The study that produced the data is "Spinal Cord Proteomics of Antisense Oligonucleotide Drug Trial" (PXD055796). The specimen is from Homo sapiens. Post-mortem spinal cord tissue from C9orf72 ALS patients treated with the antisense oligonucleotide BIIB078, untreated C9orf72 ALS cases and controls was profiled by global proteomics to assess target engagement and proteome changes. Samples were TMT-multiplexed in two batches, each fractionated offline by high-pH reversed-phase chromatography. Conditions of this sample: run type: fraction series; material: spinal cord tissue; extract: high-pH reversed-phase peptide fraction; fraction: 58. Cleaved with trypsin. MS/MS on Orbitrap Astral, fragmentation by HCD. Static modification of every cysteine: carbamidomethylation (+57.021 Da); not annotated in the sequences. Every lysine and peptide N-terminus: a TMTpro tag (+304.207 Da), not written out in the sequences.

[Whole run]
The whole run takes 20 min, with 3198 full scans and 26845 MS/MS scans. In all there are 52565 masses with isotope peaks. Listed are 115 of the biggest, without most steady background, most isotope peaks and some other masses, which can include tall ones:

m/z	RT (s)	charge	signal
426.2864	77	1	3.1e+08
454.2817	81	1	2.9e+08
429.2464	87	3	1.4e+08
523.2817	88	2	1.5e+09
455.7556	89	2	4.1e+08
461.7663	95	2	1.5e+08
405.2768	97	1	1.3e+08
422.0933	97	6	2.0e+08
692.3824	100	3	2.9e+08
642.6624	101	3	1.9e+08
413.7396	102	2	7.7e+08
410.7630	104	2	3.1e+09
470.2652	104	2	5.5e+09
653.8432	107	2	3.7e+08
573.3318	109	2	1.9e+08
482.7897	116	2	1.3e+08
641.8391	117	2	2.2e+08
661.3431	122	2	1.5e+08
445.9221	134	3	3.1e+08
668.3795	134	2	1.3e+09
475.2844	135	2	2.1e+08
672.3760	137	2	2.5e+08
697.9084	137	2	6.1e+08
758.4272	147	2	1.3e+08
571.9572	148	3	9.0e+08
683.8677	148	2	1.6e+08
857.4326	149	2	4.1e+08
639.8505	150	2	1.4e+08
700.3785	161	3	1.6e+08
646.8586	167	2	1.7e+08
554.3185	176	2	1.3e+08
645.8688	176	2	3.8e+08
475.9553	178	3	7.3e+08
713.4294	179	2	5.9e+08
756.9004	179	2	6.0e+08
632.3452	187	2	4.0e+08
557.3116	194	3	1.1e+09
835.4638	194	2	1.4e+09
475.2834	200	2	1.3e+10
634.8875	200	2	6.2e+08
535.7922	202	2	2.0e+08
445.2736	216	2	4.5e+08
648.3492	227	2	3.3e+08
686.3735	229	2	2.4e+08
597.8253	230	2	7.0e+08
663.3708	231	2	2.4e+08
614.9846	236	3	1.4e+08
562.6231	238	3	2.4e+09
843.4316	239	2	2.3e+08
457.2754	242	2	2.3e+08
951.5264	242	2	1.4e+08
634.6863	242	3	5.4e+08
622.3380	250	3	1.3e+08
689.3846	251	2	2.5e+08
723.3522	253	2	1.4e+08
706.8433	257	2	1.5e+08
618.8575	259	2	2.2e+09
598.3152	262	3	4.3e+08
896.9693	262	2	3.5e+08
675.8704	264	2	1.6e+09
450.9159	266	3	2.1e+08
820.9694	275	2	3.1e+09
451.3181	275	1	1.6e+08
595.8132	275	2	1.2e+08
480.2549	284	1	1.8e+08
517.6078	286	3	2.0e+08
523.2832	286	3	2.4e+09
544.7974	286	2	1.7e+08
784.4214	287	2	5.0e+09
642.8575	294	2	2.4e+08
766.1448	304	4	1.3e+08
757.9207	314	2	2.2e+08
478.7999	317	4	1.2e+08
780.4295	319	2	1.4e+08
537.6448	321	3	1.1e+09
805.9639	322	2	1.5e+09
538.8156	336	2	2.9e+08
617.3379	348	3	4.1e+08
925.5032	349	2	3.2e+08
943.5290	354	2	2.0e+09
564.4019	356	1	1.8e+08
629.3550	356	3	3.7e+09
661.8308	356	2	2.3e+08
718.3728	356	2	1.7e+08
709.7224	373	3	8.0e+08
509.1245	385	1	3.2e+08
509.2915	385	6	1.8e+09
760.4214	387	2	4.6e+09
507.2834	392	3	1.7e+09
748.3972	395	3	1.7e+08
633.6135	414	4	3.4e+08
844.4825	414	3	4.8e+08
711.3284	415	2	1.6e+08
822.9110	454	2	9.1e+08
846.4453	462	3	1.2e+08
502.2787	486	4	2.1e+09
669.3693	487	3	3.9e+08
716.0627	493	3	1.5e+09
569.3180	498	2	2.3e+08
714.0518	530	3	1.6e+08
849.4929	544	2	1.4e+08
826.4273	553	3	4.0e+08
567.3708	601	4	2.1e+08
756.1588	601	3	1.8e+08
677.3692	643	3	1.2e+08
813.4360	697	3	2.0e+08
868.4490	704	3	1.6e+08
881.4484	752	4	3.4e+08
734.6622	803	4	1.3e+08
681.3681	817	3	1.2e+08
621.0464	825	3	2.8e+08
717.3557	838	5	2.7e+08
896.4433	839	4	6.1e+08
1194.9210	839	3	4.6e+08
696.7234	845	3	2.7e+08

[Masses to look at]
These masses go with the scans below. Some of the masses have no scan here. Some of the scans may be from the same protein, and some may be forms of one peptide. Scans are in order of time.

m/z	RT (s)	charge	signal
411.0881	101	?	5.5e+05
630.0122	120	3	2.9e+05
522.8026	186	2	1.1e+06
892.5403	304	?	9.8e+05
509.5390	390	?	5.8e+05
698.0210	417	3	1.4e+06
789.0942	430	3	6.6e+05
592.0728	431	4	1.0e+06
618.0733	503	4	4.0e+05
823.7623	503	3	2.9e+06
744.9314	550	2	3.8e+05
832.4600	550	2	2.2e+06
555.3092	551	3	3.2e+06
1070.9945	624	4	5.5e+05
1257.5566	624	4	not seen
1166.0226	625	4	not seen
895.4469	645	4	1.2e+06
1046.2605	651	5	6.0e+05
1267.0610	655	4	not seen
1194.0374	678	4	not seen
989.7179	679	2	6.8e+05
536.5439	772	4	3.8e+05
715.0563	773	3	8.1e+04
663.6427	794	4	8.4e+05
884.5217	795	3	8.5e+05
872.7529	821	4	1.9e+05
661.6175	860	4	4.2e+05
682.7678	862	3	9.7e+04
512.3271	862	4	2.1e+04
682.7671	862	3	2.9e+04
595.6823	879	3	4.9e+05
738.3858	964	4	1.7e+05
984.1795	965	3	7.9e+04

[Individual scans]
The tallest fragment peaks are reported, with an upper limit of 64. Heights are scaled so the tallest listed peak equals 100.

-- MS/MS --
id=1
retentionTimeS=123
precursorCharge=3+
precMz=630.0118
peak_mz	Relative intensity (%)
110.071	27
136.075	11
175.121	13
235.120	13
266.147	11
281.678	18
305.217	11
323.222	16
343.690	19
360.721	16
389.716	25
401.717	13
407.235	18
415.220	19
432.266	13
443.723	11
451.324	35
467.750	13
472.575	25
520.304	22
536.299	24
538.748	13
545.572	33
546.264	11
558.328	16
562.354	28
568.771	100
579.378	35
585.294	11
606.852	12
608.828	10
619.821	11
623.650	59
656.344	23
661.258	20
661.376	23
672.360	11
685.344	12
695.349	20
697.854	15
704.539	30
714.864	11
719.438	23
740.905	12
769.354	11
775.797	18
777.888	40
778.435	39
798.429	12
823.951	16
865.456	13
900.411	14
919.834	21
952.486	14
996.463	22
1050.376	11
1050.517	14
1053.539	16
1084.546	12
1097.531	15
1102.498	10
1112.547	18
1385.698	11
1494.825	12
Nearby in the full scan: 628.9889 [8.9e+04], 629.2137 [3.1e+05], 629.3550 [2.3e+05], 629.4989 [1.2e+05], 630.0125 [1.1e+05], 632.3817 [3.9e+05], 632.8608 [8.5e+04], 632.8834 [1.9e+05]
Peptide candidates:
* SSGLESSEARQ(deam)K, 75%
* SSGLESSEARQK as its M+1 isotope, 10%
Either deamidation, or the instrument picked a heavier isotope.
From: ADP-ribosylation factor GTPase-activating protein 2 (ARFGAP2, Q8N6H7)
What each peak is, taking the likeliest candidate: 305.22 intact tag, 451.32 y1, 536.30 b3, 562.35 y2-H2O, 719.44 y3-NH3, 778.44 b5, 865.46 b6, 952.49 b7

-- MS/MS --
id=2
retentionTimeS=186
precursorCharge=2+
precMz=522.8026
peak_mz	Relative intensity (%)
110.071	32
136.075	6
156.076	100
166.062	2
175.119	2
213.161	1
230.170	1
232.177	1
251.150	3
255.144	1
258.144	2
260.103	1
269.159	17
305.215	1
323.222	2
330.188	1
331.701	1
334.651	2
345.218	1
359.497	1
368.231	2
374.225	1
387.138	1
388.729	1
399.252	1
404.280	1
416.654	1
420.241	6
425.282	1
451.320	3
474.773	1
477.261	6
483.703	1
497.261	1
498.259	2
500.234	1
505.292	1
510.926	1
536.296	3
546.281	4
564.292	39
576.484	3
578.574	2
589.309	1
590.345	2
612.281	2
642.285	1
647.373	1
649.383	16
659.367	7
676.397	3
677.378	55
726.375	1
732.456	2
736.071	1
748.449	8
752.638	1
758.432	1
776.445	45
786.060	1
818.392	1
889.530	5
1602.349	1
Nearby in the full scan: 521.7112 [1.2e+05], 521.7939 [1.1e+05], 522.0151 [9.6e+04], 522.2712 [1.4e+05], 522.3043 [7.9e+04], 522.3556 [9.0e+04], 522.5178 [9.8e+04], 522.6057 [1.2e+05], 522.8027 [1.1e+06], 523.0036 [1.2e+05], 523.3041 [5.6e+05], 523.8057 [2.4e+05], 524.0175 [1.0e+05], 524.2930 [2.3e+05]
Peptide candidates:
* DGSIVIH, 99%
From: Myelin protein P0 (MPZ, P25189)
What each peak is: 110.07 immonium H, 156.08 y1, 213.16 int(IV), 251.15 y2-H2O, 258.14 int(GSI), 269.16 y2, 305.22 intact tag, 368.23 y3, 420.24 b1, 477.26 b2, 536.30 a3, 546.28 b3-H2O, 564.29 b3, 649.38 a4, 659.37 b4-H2O, 677.38 b4, 748.45 a5, 758.43 b5-H2O, 776.45 b5, 889.53 b6

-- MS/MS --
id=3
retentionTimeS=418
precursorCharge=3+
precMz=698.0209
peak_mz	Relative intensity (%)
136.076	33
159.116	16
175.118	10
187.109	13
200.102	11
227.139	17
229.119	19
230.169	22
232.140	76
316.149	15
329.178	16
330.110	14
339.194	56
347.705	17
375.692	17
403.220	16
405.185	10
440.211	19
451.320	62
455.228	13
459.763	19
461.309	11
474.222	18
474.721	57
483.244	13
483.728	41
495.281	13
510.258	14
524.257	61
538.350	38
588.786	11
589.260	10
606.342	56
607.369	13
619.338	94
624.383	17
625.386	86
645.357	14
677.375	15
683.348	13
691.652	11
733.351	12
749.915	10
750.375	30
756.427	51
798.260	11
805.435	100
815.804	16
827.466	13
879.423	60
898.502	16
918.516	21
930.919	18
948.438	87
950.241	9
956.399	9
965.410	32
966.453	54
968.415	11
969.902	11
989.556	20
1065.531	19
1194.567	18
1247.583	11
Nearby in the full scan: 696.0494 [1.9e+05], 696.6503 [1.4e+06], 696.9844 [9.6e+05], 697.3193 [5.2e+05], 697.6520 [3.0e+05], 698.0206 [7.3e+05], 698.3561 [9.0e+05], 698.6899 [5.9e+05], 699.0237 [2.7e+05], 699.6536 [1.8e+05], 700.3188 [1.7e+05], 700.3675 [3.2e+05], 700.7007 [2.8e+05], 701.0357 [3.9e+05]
Peptide candidates:
* EGQMESVEAAMSSK, 99%
From: Thyroxine-binding globulin (SERPINA7, P05543)
What each peak is: 316.15 int(ESV), 451.32 y1, 538.35 y2, 607.37 y3-H2O, 619.34 b3, 625.39 y3, 733.35 b4-NH3, 750.38 b4, 756.43 y4, 827.47 y5, 879.42 b5, 898.50 y6, 948.44 b6-H2O, 966.45 b6, 1065.53 b7, 1194.57 b8, 1247.58 b9-H2O

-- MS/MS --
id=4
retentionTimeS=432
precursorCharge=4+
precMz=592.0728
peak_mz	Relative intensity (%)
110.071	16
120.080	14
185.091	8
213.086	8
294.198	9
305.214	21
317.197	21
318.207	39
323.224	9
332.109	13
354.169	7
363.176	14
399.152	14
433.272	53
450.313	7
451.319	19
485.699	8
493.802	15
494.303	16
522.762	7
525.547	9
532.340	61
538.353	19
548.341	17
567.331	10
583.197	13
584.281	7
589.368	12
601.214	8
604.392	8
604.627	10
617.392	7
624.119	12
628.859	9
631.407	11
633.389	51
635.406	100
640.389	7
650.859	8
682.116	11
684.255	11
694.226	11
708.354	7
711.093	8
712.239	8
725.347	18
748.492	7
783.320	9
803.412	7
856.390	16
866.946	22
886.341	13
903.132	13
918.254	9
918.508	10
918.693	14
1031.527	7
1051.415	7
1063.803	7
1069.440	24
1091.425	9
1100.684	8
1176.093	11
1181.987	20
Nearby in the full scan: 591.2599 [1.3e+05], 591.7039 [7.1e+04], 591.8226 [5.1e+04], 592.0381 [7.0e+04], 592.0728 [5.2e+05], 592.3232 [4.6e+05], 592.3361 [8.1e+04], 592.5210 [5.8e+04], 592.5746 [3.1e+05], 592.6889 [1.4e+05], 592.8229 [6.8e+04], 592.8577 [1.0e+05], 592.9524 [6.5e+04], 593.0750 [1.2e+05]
Peptide candidates:
* QVTPDGESDEVGVIPSK, 99%
From: Disks large homolog 1 (DLG1, Q12959)
What each peak is: 305.21 intact tag, 318.21 y3²⁺, 332.11 int(ESD), 399.15 int(PDGE), 433.27 b1, 451.32 y1, 532.34 b2, 538.35 y2, 617.39 y3-H2O, 633.39 b3, 635.41 y3, 748.49 y4, 866.95 y14²⁺, 1031.53 b7

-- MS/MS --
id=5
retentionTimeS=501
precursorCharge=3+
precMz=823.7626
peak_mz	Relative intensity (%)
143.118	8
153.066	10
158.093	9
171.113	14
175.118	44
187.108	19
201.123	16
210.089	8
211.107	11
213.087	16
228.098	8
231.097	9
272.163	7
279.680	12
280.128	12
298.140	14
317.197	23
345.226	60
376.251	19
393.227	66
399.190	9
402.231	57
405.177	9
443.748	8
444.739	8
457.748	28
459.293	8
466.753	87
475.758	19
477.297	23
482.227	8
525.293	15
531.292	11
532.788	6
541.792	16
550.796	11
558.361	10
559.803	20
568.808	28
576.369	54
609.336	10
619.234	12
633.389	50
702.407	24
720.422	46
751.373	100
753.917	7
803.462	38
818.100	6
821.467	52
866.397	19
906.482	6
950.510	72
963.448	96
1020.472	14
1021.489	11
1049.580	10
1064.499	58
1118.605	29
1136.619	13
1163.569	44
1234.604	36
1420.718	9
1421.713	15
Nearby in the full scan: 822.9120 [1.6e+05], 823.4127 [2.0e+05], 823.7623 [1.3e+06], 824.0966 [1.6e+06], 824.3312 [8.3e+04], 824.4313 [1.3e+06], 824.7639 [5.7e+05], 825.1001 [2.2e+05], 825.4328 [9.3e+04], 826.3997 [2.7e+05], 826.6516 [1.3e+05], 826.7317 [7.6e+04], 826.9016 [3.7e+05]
Peptide candidates:
* ATVGSTEVSVAVTPDGYADAVR, 99%
From: Bifunctional peptidase and (3S)-lysyl hydroxylase JMJD7 (JMJD7, P0C870) (or a close relative)
What each peak is: 143.12 int(VA-CO), 158.09 y1-NH3, 171.11 int(VA), 175.12 y1, 187.11 int(VS), 201.12 int(TV), 213.09 int(PD), 231.10 int(TE), 272.16 int(AVT), 345.23 y3, 376.25 b1, 459.29 b2-H2O, 477.30 b2, 482.23 y9²⁺, 531.29 y5, 558.36 b3-H2O, 576.37 b3, 619.23 int(PDGYAD), 633.39 b4, 702.41 b5-H2O, 720.42 b5, 751.37 y7, 803.46 b6-H2O, 818.10 precursor-NH3³⁺, 821.47 b6, 866.40 y8, 950.51 b7, 963.45 y9, 1049.58 b8, 1064.50 y10, 1118.61 b9-H2O, 1136.62 b9, 1163.57 y11, 1234.60 y12, 1420.72 y14, 1421.71 y14 isotope

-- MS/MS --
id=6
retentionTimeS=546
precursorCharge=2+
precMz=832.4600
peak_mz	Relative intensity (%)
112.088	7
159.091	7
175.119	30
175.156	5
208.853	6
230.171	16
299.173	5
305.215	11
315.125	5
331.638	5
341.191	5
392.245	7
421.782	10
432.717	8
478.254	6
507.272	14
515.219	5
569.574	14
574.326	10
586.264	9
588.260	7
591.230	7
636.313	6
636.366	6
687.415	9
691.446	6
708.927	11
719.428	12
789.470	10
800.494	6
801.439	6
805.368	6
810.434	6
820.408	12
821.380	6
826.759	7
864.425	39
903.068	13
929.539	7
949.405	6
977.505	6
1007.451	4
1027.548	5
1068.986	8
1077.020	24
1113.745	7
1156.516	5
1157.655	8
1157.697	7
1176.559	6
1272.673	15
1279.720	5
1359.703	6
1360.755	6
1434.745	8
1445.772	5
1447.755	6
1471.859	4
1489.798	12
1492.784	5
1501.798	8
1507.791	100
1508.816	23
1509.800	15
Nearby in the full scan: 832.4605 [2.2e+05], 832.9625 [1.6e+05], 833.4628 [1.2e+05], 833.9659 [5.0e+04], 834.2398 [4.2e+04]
Peptide candidates:
* SDEVEIIQGLTR, 99%
From: Collagen alpha-1(VI) chain (COL6A1, P12109)
What each peak is: 112.09 immonium R-NH3, 175.12 y1, 299.17 int(IQG), 305.22 intact tag, 392.25 b1, 507.27 b2, 574.33 y5, 636.31 b3, 687.42 y6, 800.49 y7, 864.43 b5, 929.54 y8, 977.51 b6, 1157.66 y10, 1272.67 y11, 1489.80 b11

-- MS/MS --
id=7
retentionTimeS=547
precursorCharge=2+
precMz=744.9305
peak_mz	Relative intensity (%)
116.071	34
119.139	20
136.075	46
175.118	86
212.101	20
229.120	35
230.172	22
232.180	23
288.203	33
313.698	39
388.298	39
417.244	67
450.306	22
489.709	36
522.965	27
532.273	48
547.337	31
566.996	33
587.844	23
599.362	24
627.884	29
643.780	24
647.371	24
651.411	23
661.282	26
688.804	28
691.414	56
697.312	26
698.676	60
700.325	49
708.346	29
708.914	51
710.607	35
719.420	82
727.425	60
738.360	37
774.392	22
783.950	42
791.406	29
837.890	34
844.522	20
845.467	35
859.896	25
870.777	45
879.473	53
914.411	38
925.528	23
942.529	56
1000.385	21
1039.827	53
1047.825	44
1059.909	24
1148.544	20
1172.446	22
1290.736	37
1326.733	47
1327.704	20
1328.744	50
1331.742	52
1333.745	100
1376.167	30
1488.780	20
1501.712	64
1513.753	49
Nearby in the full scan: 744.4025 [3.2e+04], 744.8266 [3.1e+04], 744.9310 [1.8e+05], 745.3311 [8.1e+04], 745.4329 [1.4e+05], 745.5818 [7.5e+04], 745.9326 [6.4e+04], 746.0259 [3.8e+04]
Peptide candidates:
* LEPTVIDEIR, 99%
From: Tubulin alpha-4A chain (TUBA4A, P68366)
What each peak is: 175.12 y1, 288.20 y2, 417.24 y3, 532.27 y4, 547.34 b2, 727.43 b4-H2O, 844.52 b5, 845.47 y7, 942.53 y8

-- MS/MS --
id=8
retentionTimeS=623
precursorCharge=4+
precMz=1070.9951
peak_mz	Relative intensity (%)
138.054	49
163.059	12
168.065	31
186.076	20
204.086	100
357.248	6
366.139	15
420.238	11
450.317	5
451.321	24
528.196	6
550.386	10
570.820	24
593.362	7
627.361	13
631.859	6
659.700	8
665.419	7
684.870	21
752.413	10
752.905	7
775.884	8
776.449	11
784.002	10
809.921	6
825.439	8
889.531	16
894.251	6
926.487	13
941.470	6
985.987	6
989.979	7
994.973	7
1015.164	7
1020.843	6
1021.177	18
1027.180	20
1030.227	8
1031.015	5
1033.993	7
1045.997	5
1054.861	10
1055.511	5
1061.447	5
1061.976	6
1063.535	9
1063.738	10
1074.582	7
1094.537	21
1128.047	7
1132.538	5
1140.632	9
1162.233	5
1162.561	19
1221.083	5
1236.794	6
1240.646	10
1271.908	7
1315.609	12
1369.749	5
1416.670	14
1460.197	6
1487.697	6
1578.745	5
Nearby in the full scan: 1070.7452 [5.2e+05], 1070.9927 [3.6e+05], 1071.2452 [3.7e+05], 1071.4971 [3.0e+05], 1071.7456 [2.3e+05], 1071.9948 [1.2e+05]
Peptide candidates:
* DGSIVIHNLDYSDNGTFTCDVK with an N-glycan of about 1200 Da, composition not settled, taking the precursor as the M+2 isotope peak, 90%
From: Myelin protein P0 (MPZ, P25189)
What each peak is: 138.05 HexNAc fragment, 168.07 HexNAc-2H2O, 186.08 HexNAc-H2O, 204.09 HexNAc, 366.14 HexHexNAc, 420.24 b1, 451.32 y1, 528.20 Hex2HexNAc, 550.39 y2, 570.82 b8²⁺, 627.36 b9²⁺, 665.42 y3, 684.87 b10²⁺, 776.45 b5, 809.92 b12²⁺, 825.44 y4, 889.53 b6, 926.49 y5, 994.97 b16-NH3²⁺, 1094.54 Y1³⁺, 1140.63 b8, 1162.23 Y2³⁺, 1162.56 Y2³⁺ isotope

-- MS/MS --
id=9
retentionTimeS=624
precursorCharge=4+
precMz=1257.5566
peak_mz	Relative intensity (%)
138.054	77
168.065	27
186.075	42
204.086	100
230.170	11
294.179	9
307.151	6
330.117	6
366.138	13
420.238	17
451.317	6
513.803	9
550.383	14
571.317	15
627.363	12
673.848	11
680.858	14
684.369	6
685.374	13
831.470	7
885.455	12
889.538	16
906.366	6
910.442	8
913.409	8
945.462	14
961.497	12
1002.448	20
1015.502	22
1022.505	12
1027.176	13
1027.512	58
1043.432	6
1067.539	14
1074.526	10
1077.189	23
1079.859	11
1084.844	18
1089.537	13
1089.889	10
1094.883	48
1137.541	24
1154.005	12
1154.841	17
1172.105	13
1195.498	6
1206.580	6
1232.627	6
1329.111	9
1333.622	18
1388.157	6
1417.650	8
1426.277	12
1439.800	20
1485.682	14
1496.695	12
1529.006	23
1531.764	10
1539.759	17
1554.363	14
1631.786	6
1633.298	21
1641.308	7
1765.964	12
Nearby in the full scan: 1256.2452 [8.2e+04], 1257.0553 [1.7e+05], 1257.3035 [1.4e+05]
Peptide candidates:
* DGSIVIHNLDYSDN(HexNAc4Hex7)GTFTCDVK as its M+2 isotope, 90%
From: Myelin protein P0 (MPZ, P25189)
What each peak is: 138.05 HexNAc fragment, 168.07 HexNAc-2H2O, 186.08 HexNAc-H2O, 204.09 HexNAc, 366.14 HexHexNAc, 420.24 b1, 451.32 y1, 513.80 b7²⁺, 550.38 y2, 627.36 b9²⁺, 889.54 b6, 913.41 y13²⁺, 1539.76 Y0²⁺, 1641.31 Y1²⁺

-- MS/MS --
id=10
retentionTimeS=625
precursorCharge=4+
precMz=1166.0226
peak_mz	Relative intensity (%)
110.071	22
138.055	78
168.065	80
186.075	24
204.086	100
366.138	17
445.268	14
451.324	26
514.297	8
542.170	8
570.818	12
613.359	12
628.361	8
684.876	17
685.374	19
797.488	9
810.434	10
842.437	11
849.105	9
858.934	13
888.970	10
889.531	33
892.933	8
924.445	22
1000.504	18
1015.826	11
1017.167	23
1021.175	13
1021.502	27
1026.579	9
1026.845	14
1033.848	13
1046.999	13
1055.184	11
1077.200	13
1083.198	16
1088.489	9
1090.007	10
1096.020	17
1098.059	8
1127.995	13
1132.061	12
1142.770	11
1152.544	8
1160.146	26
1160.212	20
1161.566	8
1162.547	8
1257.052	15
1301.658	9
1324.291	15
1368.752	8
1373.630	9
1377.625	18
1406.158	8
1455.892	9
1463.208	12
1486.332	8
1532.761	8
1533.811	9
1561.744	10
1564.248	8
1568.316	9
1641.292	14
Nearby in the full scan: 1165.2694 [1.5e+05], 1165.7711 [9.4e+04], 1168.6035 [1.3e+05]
Peptide candidates:
* DGSIVIHNLDYSDN(HexNAc3Hex6)GTFTCDVK as its M+1 isotope, 90%
From: Myelin protein P0 (MPZ, P25189)
What each peak is: 110.07 immonium H, 138.06 HexNAc fragment, 168.07 HexNAc-2H2O, 186.08 HexNAc-H2O, 204.09 HexNAc, 366.14 HexHexNAc, 451.32 y1, 570.82 b8²⁺, 684.88 b10²⁺, 685.37 b10²⁺ isotope, 858.93 b13-NH3²⁺, 889.53 b6, 924.45 b14²⁺, 1026.58 b7, 1026.85 Y0³⁺, 1301.66 y20²⁺, 1324.29 Y5³⁺, 1368.75 b10, 1641.29 Y1²⁺

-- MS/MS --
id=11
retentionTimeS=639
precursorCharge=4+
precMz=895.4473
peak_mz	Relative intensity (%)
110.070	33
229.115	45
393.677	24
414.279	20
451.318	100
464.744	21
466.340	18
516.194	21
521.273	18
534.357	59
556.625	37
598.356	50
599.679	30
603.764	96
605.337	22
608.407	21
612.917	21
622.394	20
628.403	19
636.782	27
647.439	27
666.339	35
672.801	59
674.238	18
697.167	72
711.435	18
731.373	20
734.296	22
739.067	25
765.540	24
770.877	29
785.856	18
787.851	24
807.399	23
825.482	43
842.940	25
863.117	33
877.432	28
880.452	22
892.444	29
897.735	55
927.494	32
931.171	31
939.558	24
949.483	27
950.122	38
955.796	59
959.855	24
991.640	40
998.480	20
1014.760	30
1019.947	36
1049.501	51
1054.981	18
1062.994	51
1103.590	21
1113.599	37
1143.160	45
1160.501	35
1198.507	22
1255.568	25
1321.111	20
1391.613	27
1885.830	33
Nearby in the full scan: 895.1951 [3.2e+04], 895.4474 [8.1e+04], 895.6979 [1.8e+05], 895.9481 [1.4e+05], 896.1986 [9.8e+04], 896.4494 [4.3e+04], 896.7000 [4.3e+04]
Peptide candidates:
* GPEGPQGPP(ox)GHQGPP(ox)GPDECEILDIIM(ox)K, 35%
From: Collagen alpha-1(VI) chain (COL6A1, P12109), if the peptide is right
What each peak is: 110.07 immonium H, 451.32 y1, 534.36 y2-CH4SO, 598.36 y2, 647.44 y3-CH4SO, 666.34 b11²⁺, 711.44 y3, 807.40 b14²⁺, 892.44 b16²⁺, 927.49 b7, 939.56 y5, 998.48 b18²⁺, 1062.99 b19²⁺, 1198.51 b21-H2O²⁺, 1255.57 b22-NH3²⁺

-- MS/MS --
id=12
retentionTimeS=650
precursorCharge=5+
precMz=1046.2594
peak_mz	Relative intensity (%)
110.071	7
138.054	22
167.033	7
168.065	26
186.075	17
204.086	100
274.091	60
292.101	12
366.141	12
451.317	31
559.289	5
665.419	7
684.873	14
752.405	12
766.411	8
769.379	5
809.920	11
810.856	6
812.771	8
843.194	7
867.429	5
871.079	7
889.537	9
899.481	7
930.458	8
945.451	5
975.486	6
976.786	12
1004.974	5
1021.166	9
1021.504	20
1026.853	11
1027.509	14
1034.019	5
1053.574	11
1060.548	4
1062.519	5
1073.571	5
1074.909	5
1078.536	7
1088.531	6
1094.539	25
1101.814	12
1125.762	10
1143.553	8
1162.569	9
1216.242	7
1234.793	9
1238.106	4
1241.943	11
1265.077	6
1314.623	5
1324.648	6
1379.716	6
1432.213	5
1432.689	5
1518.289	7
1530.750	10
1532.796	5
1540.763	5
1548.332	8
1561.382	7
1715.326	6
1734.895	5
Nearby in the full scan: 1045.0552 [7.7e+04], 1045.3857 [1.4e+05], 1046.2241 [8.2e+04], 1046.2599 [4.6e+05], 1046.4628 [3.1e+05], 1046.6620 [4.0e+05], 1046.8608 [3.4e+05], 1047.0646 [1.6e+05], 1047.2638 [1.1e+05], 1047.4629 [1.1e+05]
Peptide candidates:
* DGSIVIHNLDYSDNGTFTCDVK, glycosylated (about 2148 Da of glycan, composition uncertain), taking the precursor as the M+1 isotope peak, 90%
From: Myelin protein P0 (MPZ, P25189)
What each peak is: 110.07 immonium H, 138.05 HexNAc fragment, 168.07 HexNAc-2H2O, 186.08 HexNAc-H2O, 204.09 HexNAc, 274.09 NeuAc-H2O, 292.10 NeuAc, 366.14 HexHexNAc, 451.32 y1, 665.42 y3, 684.87 b10²⁺, 766.41 b11²⁺, 809.92 b12²⁺, 867.43 b13²⁺, 889.54 b6, 1026.85 Y0³⁺, 1073.57 y6, 1094.54 Y1³⁺, 1143.55 y17-NH3²⁺, 1216.24 Y3³⁺, 1265.08 b20²⁺, 1314.62 b21²⁺

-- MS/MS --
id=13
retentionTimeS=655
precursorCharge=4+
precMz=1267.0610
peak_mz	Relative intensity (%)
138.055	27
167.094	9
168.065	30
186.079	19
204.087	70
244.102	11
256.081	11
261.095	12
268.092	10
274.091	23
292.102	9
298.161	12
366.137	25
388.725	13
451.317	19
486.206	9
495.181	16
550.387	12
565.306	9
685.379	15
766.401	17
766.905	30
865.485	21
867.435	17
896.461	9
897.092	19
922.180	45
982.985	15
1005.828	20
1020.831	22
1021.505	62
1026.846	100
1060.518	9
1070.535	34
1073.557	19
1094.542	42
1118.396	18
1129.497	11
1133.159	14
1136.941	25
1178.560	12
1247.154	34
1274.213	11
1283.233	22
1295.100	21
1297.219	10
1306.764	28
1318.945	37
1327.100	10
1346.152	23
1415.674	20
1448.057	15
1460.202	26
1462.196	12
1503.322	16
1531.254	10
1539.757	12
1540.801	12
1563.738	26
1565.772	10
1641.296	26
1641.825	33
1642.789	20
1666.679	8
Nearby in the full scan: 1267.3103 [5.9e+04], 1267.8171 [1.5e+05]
Peptide candidates:
* DGSIVIHNLDYSDNGTFTCDVK, glycosylated (about 1986 Da of glycan, composition uncertain), taking the precursor as the M+1 isotope peak, 90%
From: Myelin protein P0 (MPZ, P25189)
What each peak is: 138.06 HexNAc fragment, 168.07 HexNAc-2H2O, 204.09 HexNAc, 274.09 NeuAc-H2O, 292.10 NeuAc, 366.14 HexHexNAc, 451.32 y1, 550.39 y2, 766.40 b11²⁺, 766.91 b11²⁺ isotope, 867.44 b13²⁺, 1026.85 Y0³⁺, 1073.56 y6, 1094.54 Y1³⁺, 1539.76 Y0²⁺, 1641.30 Y1²⁺

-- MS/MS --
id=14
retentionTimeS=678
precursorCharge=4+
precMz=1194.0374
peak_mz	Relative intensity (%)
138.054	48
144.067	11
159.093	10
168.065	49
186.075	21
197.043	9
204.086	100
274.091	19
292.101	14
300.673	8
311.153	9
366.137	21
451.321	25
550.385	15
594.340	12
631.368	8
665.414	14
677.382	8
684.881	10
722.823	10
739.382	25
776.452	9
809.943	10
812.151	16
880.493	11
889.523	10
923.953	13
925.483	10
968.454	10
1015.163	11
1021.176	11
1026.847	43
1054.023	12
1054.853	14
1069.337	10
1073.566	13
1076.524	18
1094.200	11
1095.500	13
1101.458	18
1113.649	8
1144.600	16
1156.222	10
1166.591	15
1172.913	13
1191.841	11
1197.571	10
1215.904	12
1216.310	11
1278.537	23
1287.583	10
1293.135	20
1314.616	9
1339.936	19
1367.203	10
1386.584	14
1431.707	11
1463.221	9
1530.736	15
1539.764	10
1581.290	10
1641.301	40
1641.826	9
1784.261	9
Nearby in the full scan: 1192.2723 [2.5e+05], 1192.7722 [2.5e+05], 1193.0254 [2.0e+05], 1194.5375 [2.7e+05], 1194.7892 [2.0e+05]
Peptide candidates:
* DGSIVIHNLDYSDN(HexNAc3Hex4Fuc1NeuAc1)GTFTCDVK, 90%
From: Myelin protein P0 (MPZ, P25189)
What each peak is: 138.05 HexNAc fragment, 144.07 HexNAc fragment, 168.07 HexNAc-2H2O, 186.08 HexNAc-H2O, 204.09 HexNAc, 274.09 NeuAc-H2O, 292.10 NeuAc, 366.14 HexHexNAc, 451.32 y1, 550.39 y2, 665.41 y3, 677.38 b4, 684.88 b10²⁺, 776.45 b5, 889.52 b6, 1026.85 Y0³⁺, 1073.57 y6, 1095.50 y16²⁺, 1293.14 y20-NH3²⁺, 1314.62 b21²⁺, 1530.74 y11-NH3, 1539.76 Y0²⁺, 1641.30 Y1²⁺

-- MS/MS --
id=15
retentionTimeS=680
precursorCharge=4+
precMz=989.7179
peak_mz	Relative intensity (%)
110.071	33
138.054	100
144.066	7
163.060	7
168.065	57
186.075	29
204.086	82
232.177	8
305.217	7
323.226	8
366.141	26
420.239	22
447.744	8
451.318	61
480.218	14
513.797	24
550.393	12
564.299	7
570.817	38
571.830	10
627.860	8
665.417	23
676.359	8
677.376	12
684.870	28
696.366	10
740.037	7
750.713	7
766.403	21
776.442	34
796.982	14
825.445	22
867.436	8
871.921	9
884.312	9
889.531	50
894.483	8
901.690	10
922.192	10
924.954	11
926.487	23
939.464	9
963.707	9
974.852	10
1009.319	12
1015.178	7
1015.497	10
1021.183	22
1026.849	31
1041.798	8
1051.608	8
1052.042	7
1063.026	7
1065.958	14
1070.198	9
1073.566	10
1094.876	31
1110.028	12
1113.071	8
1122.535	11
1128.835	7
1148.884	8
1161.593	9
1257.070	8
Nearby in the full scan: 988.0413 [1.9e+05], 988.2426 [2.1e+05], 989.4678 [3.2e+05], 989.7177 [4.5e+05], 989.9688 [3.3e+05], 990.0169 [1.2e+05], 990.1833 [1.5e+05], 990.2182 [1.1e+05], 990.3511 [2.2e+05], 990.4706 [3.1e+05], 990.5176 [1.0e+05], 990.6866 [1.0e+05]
Peptide candidates:
* DGSIVIHNLDYSDN(HexNAc2Hex2Fuc1)GTFTCDVK as its M+1 isotope, 90%
From: Myelin protein P0 (MPZ, P25189)
What each peak is: 110.07 immonium H, 138.05 HexNAc fragment, 144.07 HexNAc fragment, 168.07 HexNAc-2H2O, 186.08 HexNAc-H2O, 204.09 HexNAc, 366.14 HexHexNAc, 420.24 b1, 451.32 y1, 480.22 int(HNLD), 513.80 b7²⁺, 550.39 y2, 564.30 b3, 570.82 b8²⁺, 665.42 y3, 676.36 b10-NH3²⁺, 677.38 b4, 684.87 b10²⁺, 766.40 b11²⁺, 776.44 b5, 825.45 y4, 867.44 b13²⁺, 871.92 Y2⁴⁺, 889.53 b6, 926.49 y5, 1026.85 Y0³⁺, 1073.57 y6

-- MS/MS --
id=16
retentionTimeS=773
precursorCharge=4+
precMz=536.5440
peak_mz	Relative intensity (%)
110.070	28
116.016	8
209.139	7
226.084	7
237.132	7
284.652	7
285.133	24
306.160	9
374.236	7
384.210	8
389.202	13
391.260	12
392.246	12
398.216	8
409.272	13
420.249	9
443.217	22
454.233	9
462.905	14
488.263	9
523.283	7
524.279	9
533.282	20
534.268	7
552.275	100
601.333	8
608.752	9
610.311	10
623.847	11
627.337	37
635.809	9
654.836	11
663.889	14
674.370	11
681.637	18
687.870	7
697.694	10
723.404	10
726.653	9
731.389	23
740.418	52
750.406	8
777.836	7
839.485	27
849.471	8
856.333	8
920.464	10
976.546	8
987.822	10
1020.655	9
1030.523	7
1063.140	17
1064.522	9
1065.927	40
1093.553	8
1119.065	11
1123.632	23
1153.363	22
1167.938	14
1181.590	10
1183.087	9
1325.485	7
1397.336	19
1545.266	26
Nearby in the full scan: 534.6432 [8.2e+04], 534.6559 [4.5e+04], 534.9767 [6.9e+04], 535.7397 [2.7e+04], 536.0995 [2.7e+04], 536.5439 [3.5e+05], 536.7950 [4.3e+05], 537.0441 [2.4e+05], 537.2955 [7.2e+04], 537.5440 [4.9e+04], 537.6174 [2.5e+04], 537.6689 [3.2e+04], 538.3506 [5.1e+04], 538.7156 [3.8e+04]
Peptide candidates:
* SCLNQLFHVLALHMR, 99%
From: E3 ubiquitin-protein ligase UBR3 (UBR3, Q6ZT12)
What each peak is: 110.07 immonium H, 209.14 int(HV-CO), 237.13 int(HV), 285.13 int(FH), 306.16 y2, 392.25 b1, 398.22 int(LFH), 420.25 y7²⁺, 443.22 y3, 524.28 a2, 534.27 b2-H2O, 552.28 b2, 610.31 y5-NH3, 627.34 y5, 674.37 y11-NH3²⁺, 723.40 y6-NH3, 731.39 y12-NH3²⁺, 740.42 y6, 750.41 b10-NH3²⁺, 839.49 y7, 976.55 y8

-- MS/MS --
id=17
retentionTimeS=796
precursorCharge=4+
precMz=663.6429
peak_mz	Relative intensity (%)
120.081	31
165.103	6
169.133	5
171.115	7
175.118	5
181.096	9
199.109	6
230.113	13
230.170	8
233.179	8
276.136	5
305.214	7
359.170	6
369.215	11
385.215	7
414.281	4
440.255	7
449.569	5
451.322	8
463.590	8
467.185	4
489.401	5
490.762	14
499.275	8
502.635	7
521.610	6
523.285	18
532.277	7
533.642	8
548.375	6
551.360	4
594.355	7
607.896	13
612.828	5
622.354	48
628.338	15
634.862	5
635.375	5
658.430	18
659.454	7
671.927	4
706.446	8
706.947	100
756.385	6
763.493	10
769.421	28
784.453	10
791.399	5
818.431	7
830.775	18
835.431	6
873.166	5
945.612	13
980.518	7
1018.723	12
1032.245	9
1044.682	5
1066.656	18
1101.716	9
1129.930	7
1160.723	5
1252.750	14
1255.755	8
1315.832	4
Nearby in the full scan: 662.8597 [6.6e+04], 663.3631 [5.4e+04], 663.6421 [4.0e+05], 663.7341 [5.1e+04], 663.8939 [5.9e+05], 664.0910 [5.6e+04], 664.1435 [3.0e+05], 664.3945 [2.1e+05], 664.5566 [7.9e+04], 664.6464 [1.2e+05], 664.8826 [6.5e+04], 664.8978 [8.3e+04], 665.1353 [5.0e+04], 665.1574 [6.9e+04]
Peptide candidates:
* MSVFQTQLPTLGVGALKPR, 99%
From: Protein transport protein Sec24A (SEC24A, O95486)
What each peak is: 120.08 immonium F, 175.12 y1, 230.11 int(QT), 276.14 int(FQ), 305.21 intact tag, 523.29 b2, 551.36 y8²⁺, 594.36 a3, 607.90 y9²⁺, 622.35 b3, 706.95 y11²⁺, 763.49 y12²⁺, 769.42 b4, 945.61 y6, 980.52 b6-H2O, 1044.68 y7, 1315.83 y10

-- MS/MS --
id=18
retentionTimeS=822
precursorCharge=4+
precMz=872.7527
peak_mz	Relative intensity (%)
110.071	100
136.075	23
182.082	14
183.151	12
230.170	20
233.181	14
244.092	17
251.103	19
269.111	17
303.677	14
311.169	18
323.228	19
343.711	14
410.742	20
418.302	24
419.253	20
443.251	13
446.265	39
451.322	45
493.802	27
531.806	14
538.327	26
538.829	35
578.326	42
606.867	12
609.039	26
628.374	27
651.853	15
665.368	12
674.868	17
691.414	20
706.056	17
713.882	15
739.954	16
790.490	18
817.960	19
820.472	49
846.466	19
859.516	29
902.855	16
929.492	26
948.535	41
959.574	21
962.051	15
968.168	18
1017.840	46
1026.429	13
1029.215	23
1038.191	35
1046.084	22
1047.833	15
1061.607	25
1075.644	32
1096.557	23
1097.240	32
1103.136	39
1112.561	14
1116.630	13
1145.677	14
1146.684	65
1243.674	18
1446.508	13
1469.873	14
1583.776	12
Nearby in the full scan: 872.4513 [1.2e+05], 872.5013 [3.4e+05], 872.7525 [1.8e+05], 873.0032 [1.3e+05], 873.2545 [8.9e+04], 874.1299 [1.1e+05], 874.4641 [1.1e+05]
Peptide candidates: none found

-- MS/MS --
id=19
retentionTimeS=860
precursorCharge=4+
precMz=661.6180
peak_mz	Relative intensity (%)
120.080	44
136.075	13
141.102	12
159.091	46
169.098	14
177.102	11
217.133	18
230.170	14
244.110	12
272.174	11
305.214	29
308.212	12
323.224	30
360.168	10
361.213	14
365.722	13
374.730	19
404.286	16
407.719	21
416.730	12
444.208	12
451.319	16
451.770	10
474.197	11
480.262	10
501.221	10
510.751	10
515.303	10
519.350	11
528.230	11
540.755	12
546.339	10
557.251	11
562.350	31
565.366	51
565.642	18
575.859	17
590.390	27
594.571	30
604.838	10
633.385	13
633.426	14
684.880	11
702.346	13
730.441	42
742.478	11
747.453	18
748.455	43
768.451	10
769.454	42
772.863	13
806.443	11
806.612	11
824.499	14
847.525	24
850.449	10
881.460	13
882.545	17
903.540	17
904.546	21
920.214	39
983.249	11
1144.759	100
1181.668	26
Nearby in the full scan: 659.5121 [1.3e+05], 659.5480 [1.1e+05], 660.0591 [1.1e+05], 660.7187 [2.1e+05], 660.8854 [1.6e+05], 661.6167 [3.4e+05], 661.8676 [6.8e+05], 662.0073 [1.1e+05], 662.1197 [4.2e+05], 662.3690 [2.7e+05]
Peptide candidates:
* LTAASVGVQGSGWGWLGFNK, 99%
From: Superoxide dismutase [Mn], mitochondrial (SOD2, P04179)
What each peak is: 120.08 immonium F, 159.09 immonium W, 305.21 intact tag, 451.32 y1, 519.35 b2, 565.37 y2, 590.39 b3, 684.88 y9²⁺, 730.44 b5-H2O, 748.46 b5, 769.45 y4, 847.53 b6, 882.55 y5, 904.55 b7

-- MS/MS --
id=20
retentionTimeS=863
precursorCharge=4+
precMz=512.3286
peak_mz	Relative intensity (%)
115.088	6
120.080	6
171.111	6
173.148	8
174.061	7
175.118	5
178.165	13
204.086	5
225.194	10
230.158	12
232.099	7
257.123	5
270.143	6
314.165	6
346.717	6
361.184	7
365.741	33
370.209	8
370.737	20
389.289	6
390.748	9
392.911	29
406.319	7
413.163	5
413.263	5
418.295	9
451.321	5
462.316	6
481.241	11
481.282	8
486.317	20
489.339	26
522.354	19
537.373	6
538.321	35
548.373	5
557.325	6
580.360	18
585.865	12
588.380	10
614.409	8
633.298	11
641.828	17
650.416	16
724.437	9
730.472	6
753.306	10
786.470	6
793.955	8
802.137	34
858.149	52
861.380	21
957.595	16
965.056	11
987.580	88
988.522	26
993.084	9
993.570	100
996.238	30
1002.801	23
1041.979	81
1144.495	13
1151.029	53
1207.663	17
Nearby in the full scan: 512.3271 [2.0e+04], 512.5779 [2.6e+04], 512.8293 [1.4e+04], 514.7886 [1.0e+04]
Peptide candidates:
* LAIQLGAQALLGAAK, 90%
From: Pyrroline-5-carboxylate reductase 2 (PYCR2, Q96C36)
What each peak is: 418.30 b1, 451.32 y1, 489.34 b2, 522.35 y2, 650.42 y4, 730.47 b4

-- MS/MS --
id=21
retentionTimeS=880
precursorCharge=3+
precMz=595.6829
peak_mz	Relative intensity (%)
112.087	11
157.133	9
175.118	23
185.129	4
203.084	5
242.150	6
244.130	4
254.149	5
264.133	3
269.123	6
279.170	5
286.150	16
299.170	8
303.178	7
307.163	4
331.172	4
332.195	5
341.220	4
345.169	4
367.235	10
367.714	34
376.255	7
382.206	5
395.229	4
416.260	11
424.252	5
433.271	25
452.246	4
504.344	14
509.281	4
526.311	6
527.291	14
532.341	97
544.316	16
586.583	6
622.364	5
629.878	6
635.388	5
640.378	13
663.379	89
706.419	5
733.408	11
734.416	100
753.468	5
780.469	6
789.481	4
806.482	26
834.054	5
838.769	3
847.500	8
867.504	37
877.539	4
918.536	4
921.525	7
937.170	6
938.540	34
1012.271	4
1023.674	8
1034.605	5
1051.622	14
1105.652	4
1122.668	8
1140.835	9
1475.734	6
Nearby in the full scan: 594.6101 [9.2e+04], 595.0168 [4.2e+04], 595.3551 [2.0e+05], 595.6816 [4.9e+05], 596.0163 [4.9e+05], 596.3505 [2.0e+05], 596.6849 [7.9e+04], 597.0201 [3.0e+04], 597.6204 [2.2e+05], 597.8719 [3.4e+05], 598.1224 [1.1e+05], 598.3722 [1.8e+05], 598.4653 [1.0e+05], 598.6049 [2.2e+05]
Peptide candidates: no peptide assigned

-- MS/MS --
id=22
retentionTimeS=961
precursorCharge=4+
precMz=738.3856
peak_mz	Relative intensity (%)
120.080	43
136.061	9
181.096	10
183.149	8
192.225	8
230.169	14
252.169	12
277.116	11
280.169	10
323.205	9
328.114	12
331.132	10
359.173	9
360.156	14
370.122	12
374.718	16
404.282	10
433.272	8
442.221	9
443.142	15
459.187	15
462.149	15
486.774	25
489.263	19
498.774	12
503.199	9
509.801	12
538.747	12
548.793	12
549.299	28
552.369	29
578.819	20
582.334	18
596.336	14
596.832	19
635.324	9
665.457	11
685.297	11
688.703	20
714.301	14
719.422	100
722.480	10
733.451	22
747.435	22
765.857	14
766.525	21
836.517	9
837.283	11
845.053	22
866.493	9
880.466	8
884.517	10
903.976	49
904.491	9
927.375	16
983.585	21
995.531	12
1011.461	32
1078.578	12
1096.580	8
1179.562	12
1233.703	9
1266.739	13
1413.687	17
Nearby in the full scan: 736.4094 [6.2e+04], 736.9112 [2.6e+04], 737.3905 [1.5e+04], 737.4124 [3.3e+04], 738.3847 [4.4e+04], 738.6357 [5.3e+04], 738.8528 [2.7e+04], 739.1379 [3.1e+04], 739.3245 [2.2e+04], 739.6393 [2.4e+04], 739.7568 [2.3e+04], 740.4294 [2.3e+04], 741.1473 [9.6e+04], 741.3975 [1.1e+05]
Peptide candidates:
* VESVFETLVEDSAEEESTLTK, 90%
From: Hypoxia up-regulated protein 1 (HYOU1, Q9Y4L1)
What each peak is: 120.08 immonium F, 404.28 b1, 552.37 y2, 665.46 y3, 719.42 b4, 866.49 b5, 995.53 b6, 1078.58 b7-H2O, 1096.58 b7

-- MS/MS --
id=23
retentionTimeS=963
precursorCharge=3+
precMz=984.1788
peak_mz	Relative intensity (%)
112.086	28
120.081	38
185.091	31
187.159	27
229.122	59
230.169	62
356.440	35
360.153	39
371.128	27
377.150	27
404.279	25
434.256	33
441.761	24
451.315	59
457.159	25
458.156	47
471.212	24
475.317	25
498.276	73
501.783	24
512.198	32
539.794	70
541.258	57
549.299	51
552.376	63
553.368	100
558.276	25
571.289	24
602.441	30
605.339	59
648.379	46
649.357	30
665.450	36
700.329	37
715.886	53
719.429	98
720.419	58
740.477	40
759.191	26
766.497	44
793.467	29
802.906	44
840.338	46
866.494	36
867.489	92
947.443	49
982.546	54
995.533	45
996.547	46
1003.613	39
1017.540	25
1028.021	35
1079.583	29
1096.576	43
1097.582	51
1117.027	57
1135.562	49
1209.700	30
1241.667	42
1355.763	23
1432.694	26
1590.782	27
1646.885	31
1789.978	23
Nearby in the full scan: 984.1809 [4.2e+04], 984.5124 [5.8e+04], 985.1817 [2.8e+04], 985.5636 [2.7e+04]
The same neutral mass as scan 22, at another charge and at about the same time. The peaks in common include that scan's b1, b4, b5, b6, b7, y2 and y3.
Peptide candidates:
* VESVFETLVEDSAEEESTLTK, 90%
From: Hypoxia up-regulated protein 1 (HYOU1, Q9Y4L1)
What each peak is: 120.08 immonium F, 404.28 b1, 451.32 y1, 552.38 y2, 665.45 y3, 719.43 b4, 766.50 y4, 866.49 b5, 995.53 b6, 1096.58 b7, 1097.58 b7 isotope

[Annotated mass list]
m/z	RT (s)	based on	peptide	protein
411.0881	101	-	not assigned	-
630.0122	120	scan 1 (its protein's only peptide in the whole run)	SSGLESSEARQ(deam)K (uncertain)	ARFGAP2 (rests on one peptide)
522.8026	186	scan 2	DGSIVIH	MPZ
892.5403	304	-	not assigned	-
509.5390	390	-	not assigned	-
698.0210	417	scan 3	EGQMESVEAAMSSK	SERPINA7
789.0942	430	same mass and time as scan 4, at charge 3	QVTPDGESDEVGVIPSK	DLG1
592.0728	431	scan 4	QVTPDGESDEVGVIPSK	DLG1
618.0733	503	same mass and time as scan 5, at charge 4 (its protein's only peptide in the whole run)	ATVGSTEVSVAVTPDGYADAVR	JMJD7 (or a close relative) (rests on one peptide)
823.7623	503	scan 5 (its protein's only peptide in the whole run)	ATVGSTEVSVAVTPDGYADAVR	JMJD7 (or a close relative) (rests on one peptide)
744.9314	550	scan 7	LEPTVIDEIR	TUBA4A
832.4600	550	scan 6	SDEVEIIQGLTR	COL6A1
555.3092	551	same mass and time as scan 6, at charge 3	SDEVEIIQGLTR	COL6A1
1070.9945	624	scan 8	DGSIVIHNLDYSDNGTFTCDVK carrying about 1200 Da of N-glycan of unsettled composition, taking the precursor as the M+2 isotope peak	MPZ
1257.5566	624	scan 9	DGSIVIHNLDYSDN(HexNAc4Hex7)GTFTCDVK as its M+2 isotope	MPZ
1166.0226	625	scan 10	DGSIVIHNLDYSDN(HexNAc3Hex6)GTFTCDVK as its M+1 isotope	MPZ
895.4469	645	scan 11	GPEGPQGPP(ox)GHQGPP(ox)GPDECEILDIIM(ox)K (only a guess)	COL6A1, if the peptide is right
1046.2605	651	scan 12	DGSIVIHNLDYSDNGTFTCDVK plus an N-glycan near 2148 Da; its composition is open, taking the precursor as the M+1 isotope peak	MPZ
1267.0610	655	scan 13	DGSIVIHNLDYSDNGTFTCDVK plus an N-glycan near 1986 Da; its composition is open, taking the precursor as the M+1 isotope peak	MPZ
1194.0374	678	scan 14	DGSIVIHNLDYSDN(HexNAc3Hex4Fuc1NeuAc1)GTFTCDVK	MPZ
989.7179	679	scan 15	DGSIVIHNLDYSDN(HexNAc2Hex2Fuc1)GTFTCDVK as its M+1 isotope	MPZ
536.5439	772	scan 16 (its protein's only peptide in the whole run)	SCLNQLFHVLALHMR	UBR3 (rests on one peptide)
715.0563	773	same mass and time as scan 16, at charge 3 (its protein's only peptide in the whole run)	SCLNQLFHVLALHMR	UBR3 (rests on one peptide)
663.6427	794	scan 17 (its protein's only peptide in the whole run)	MSVFQTQLPTLGVGALKPR	SEC24A (rests on one peptide)
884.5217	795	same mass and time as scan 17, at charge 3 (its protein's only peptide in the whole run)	MSVFQTQLPTLGVGALKPR	SEC24A (rests on one peptide)
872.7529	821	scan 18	not assigned	-
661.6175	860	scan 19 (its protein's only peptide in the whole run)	LTAASVGVQGSGWGWLGFNK	SOD2 (rests on one peptide)
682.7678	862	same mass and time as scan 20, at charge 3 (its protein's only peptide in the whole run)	LAIQLGAQALLGAAK	PYCR2 (rests on one peptide)
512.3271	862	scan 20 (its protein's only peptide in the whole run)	LAIQLGAQALLGAAK	PYCR2 (rests on one peptide)
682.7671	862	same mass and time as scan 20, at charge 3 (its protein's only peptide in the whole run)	LAIQLGAQALLGAAK	PYCR2 (rests on one peptide)
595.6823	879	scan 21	not assigned	-
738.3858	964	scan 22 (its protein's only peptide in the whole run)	VESVFETLVEDSAEEESTLTK	HYOU1 (rests on one peptide)
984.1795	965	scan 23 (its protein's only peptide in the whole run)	VESVFETLVEDSAEEESTLTK	HYOU1 (rests on one peptide)

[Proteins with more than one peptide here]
- Scans 2, 8, 9, 10, 12, 13, 14 and 15: 2 peptides of Myelin protein P0 (MPZ, P25189). These scans cover residues 109-130 of its 248 residues.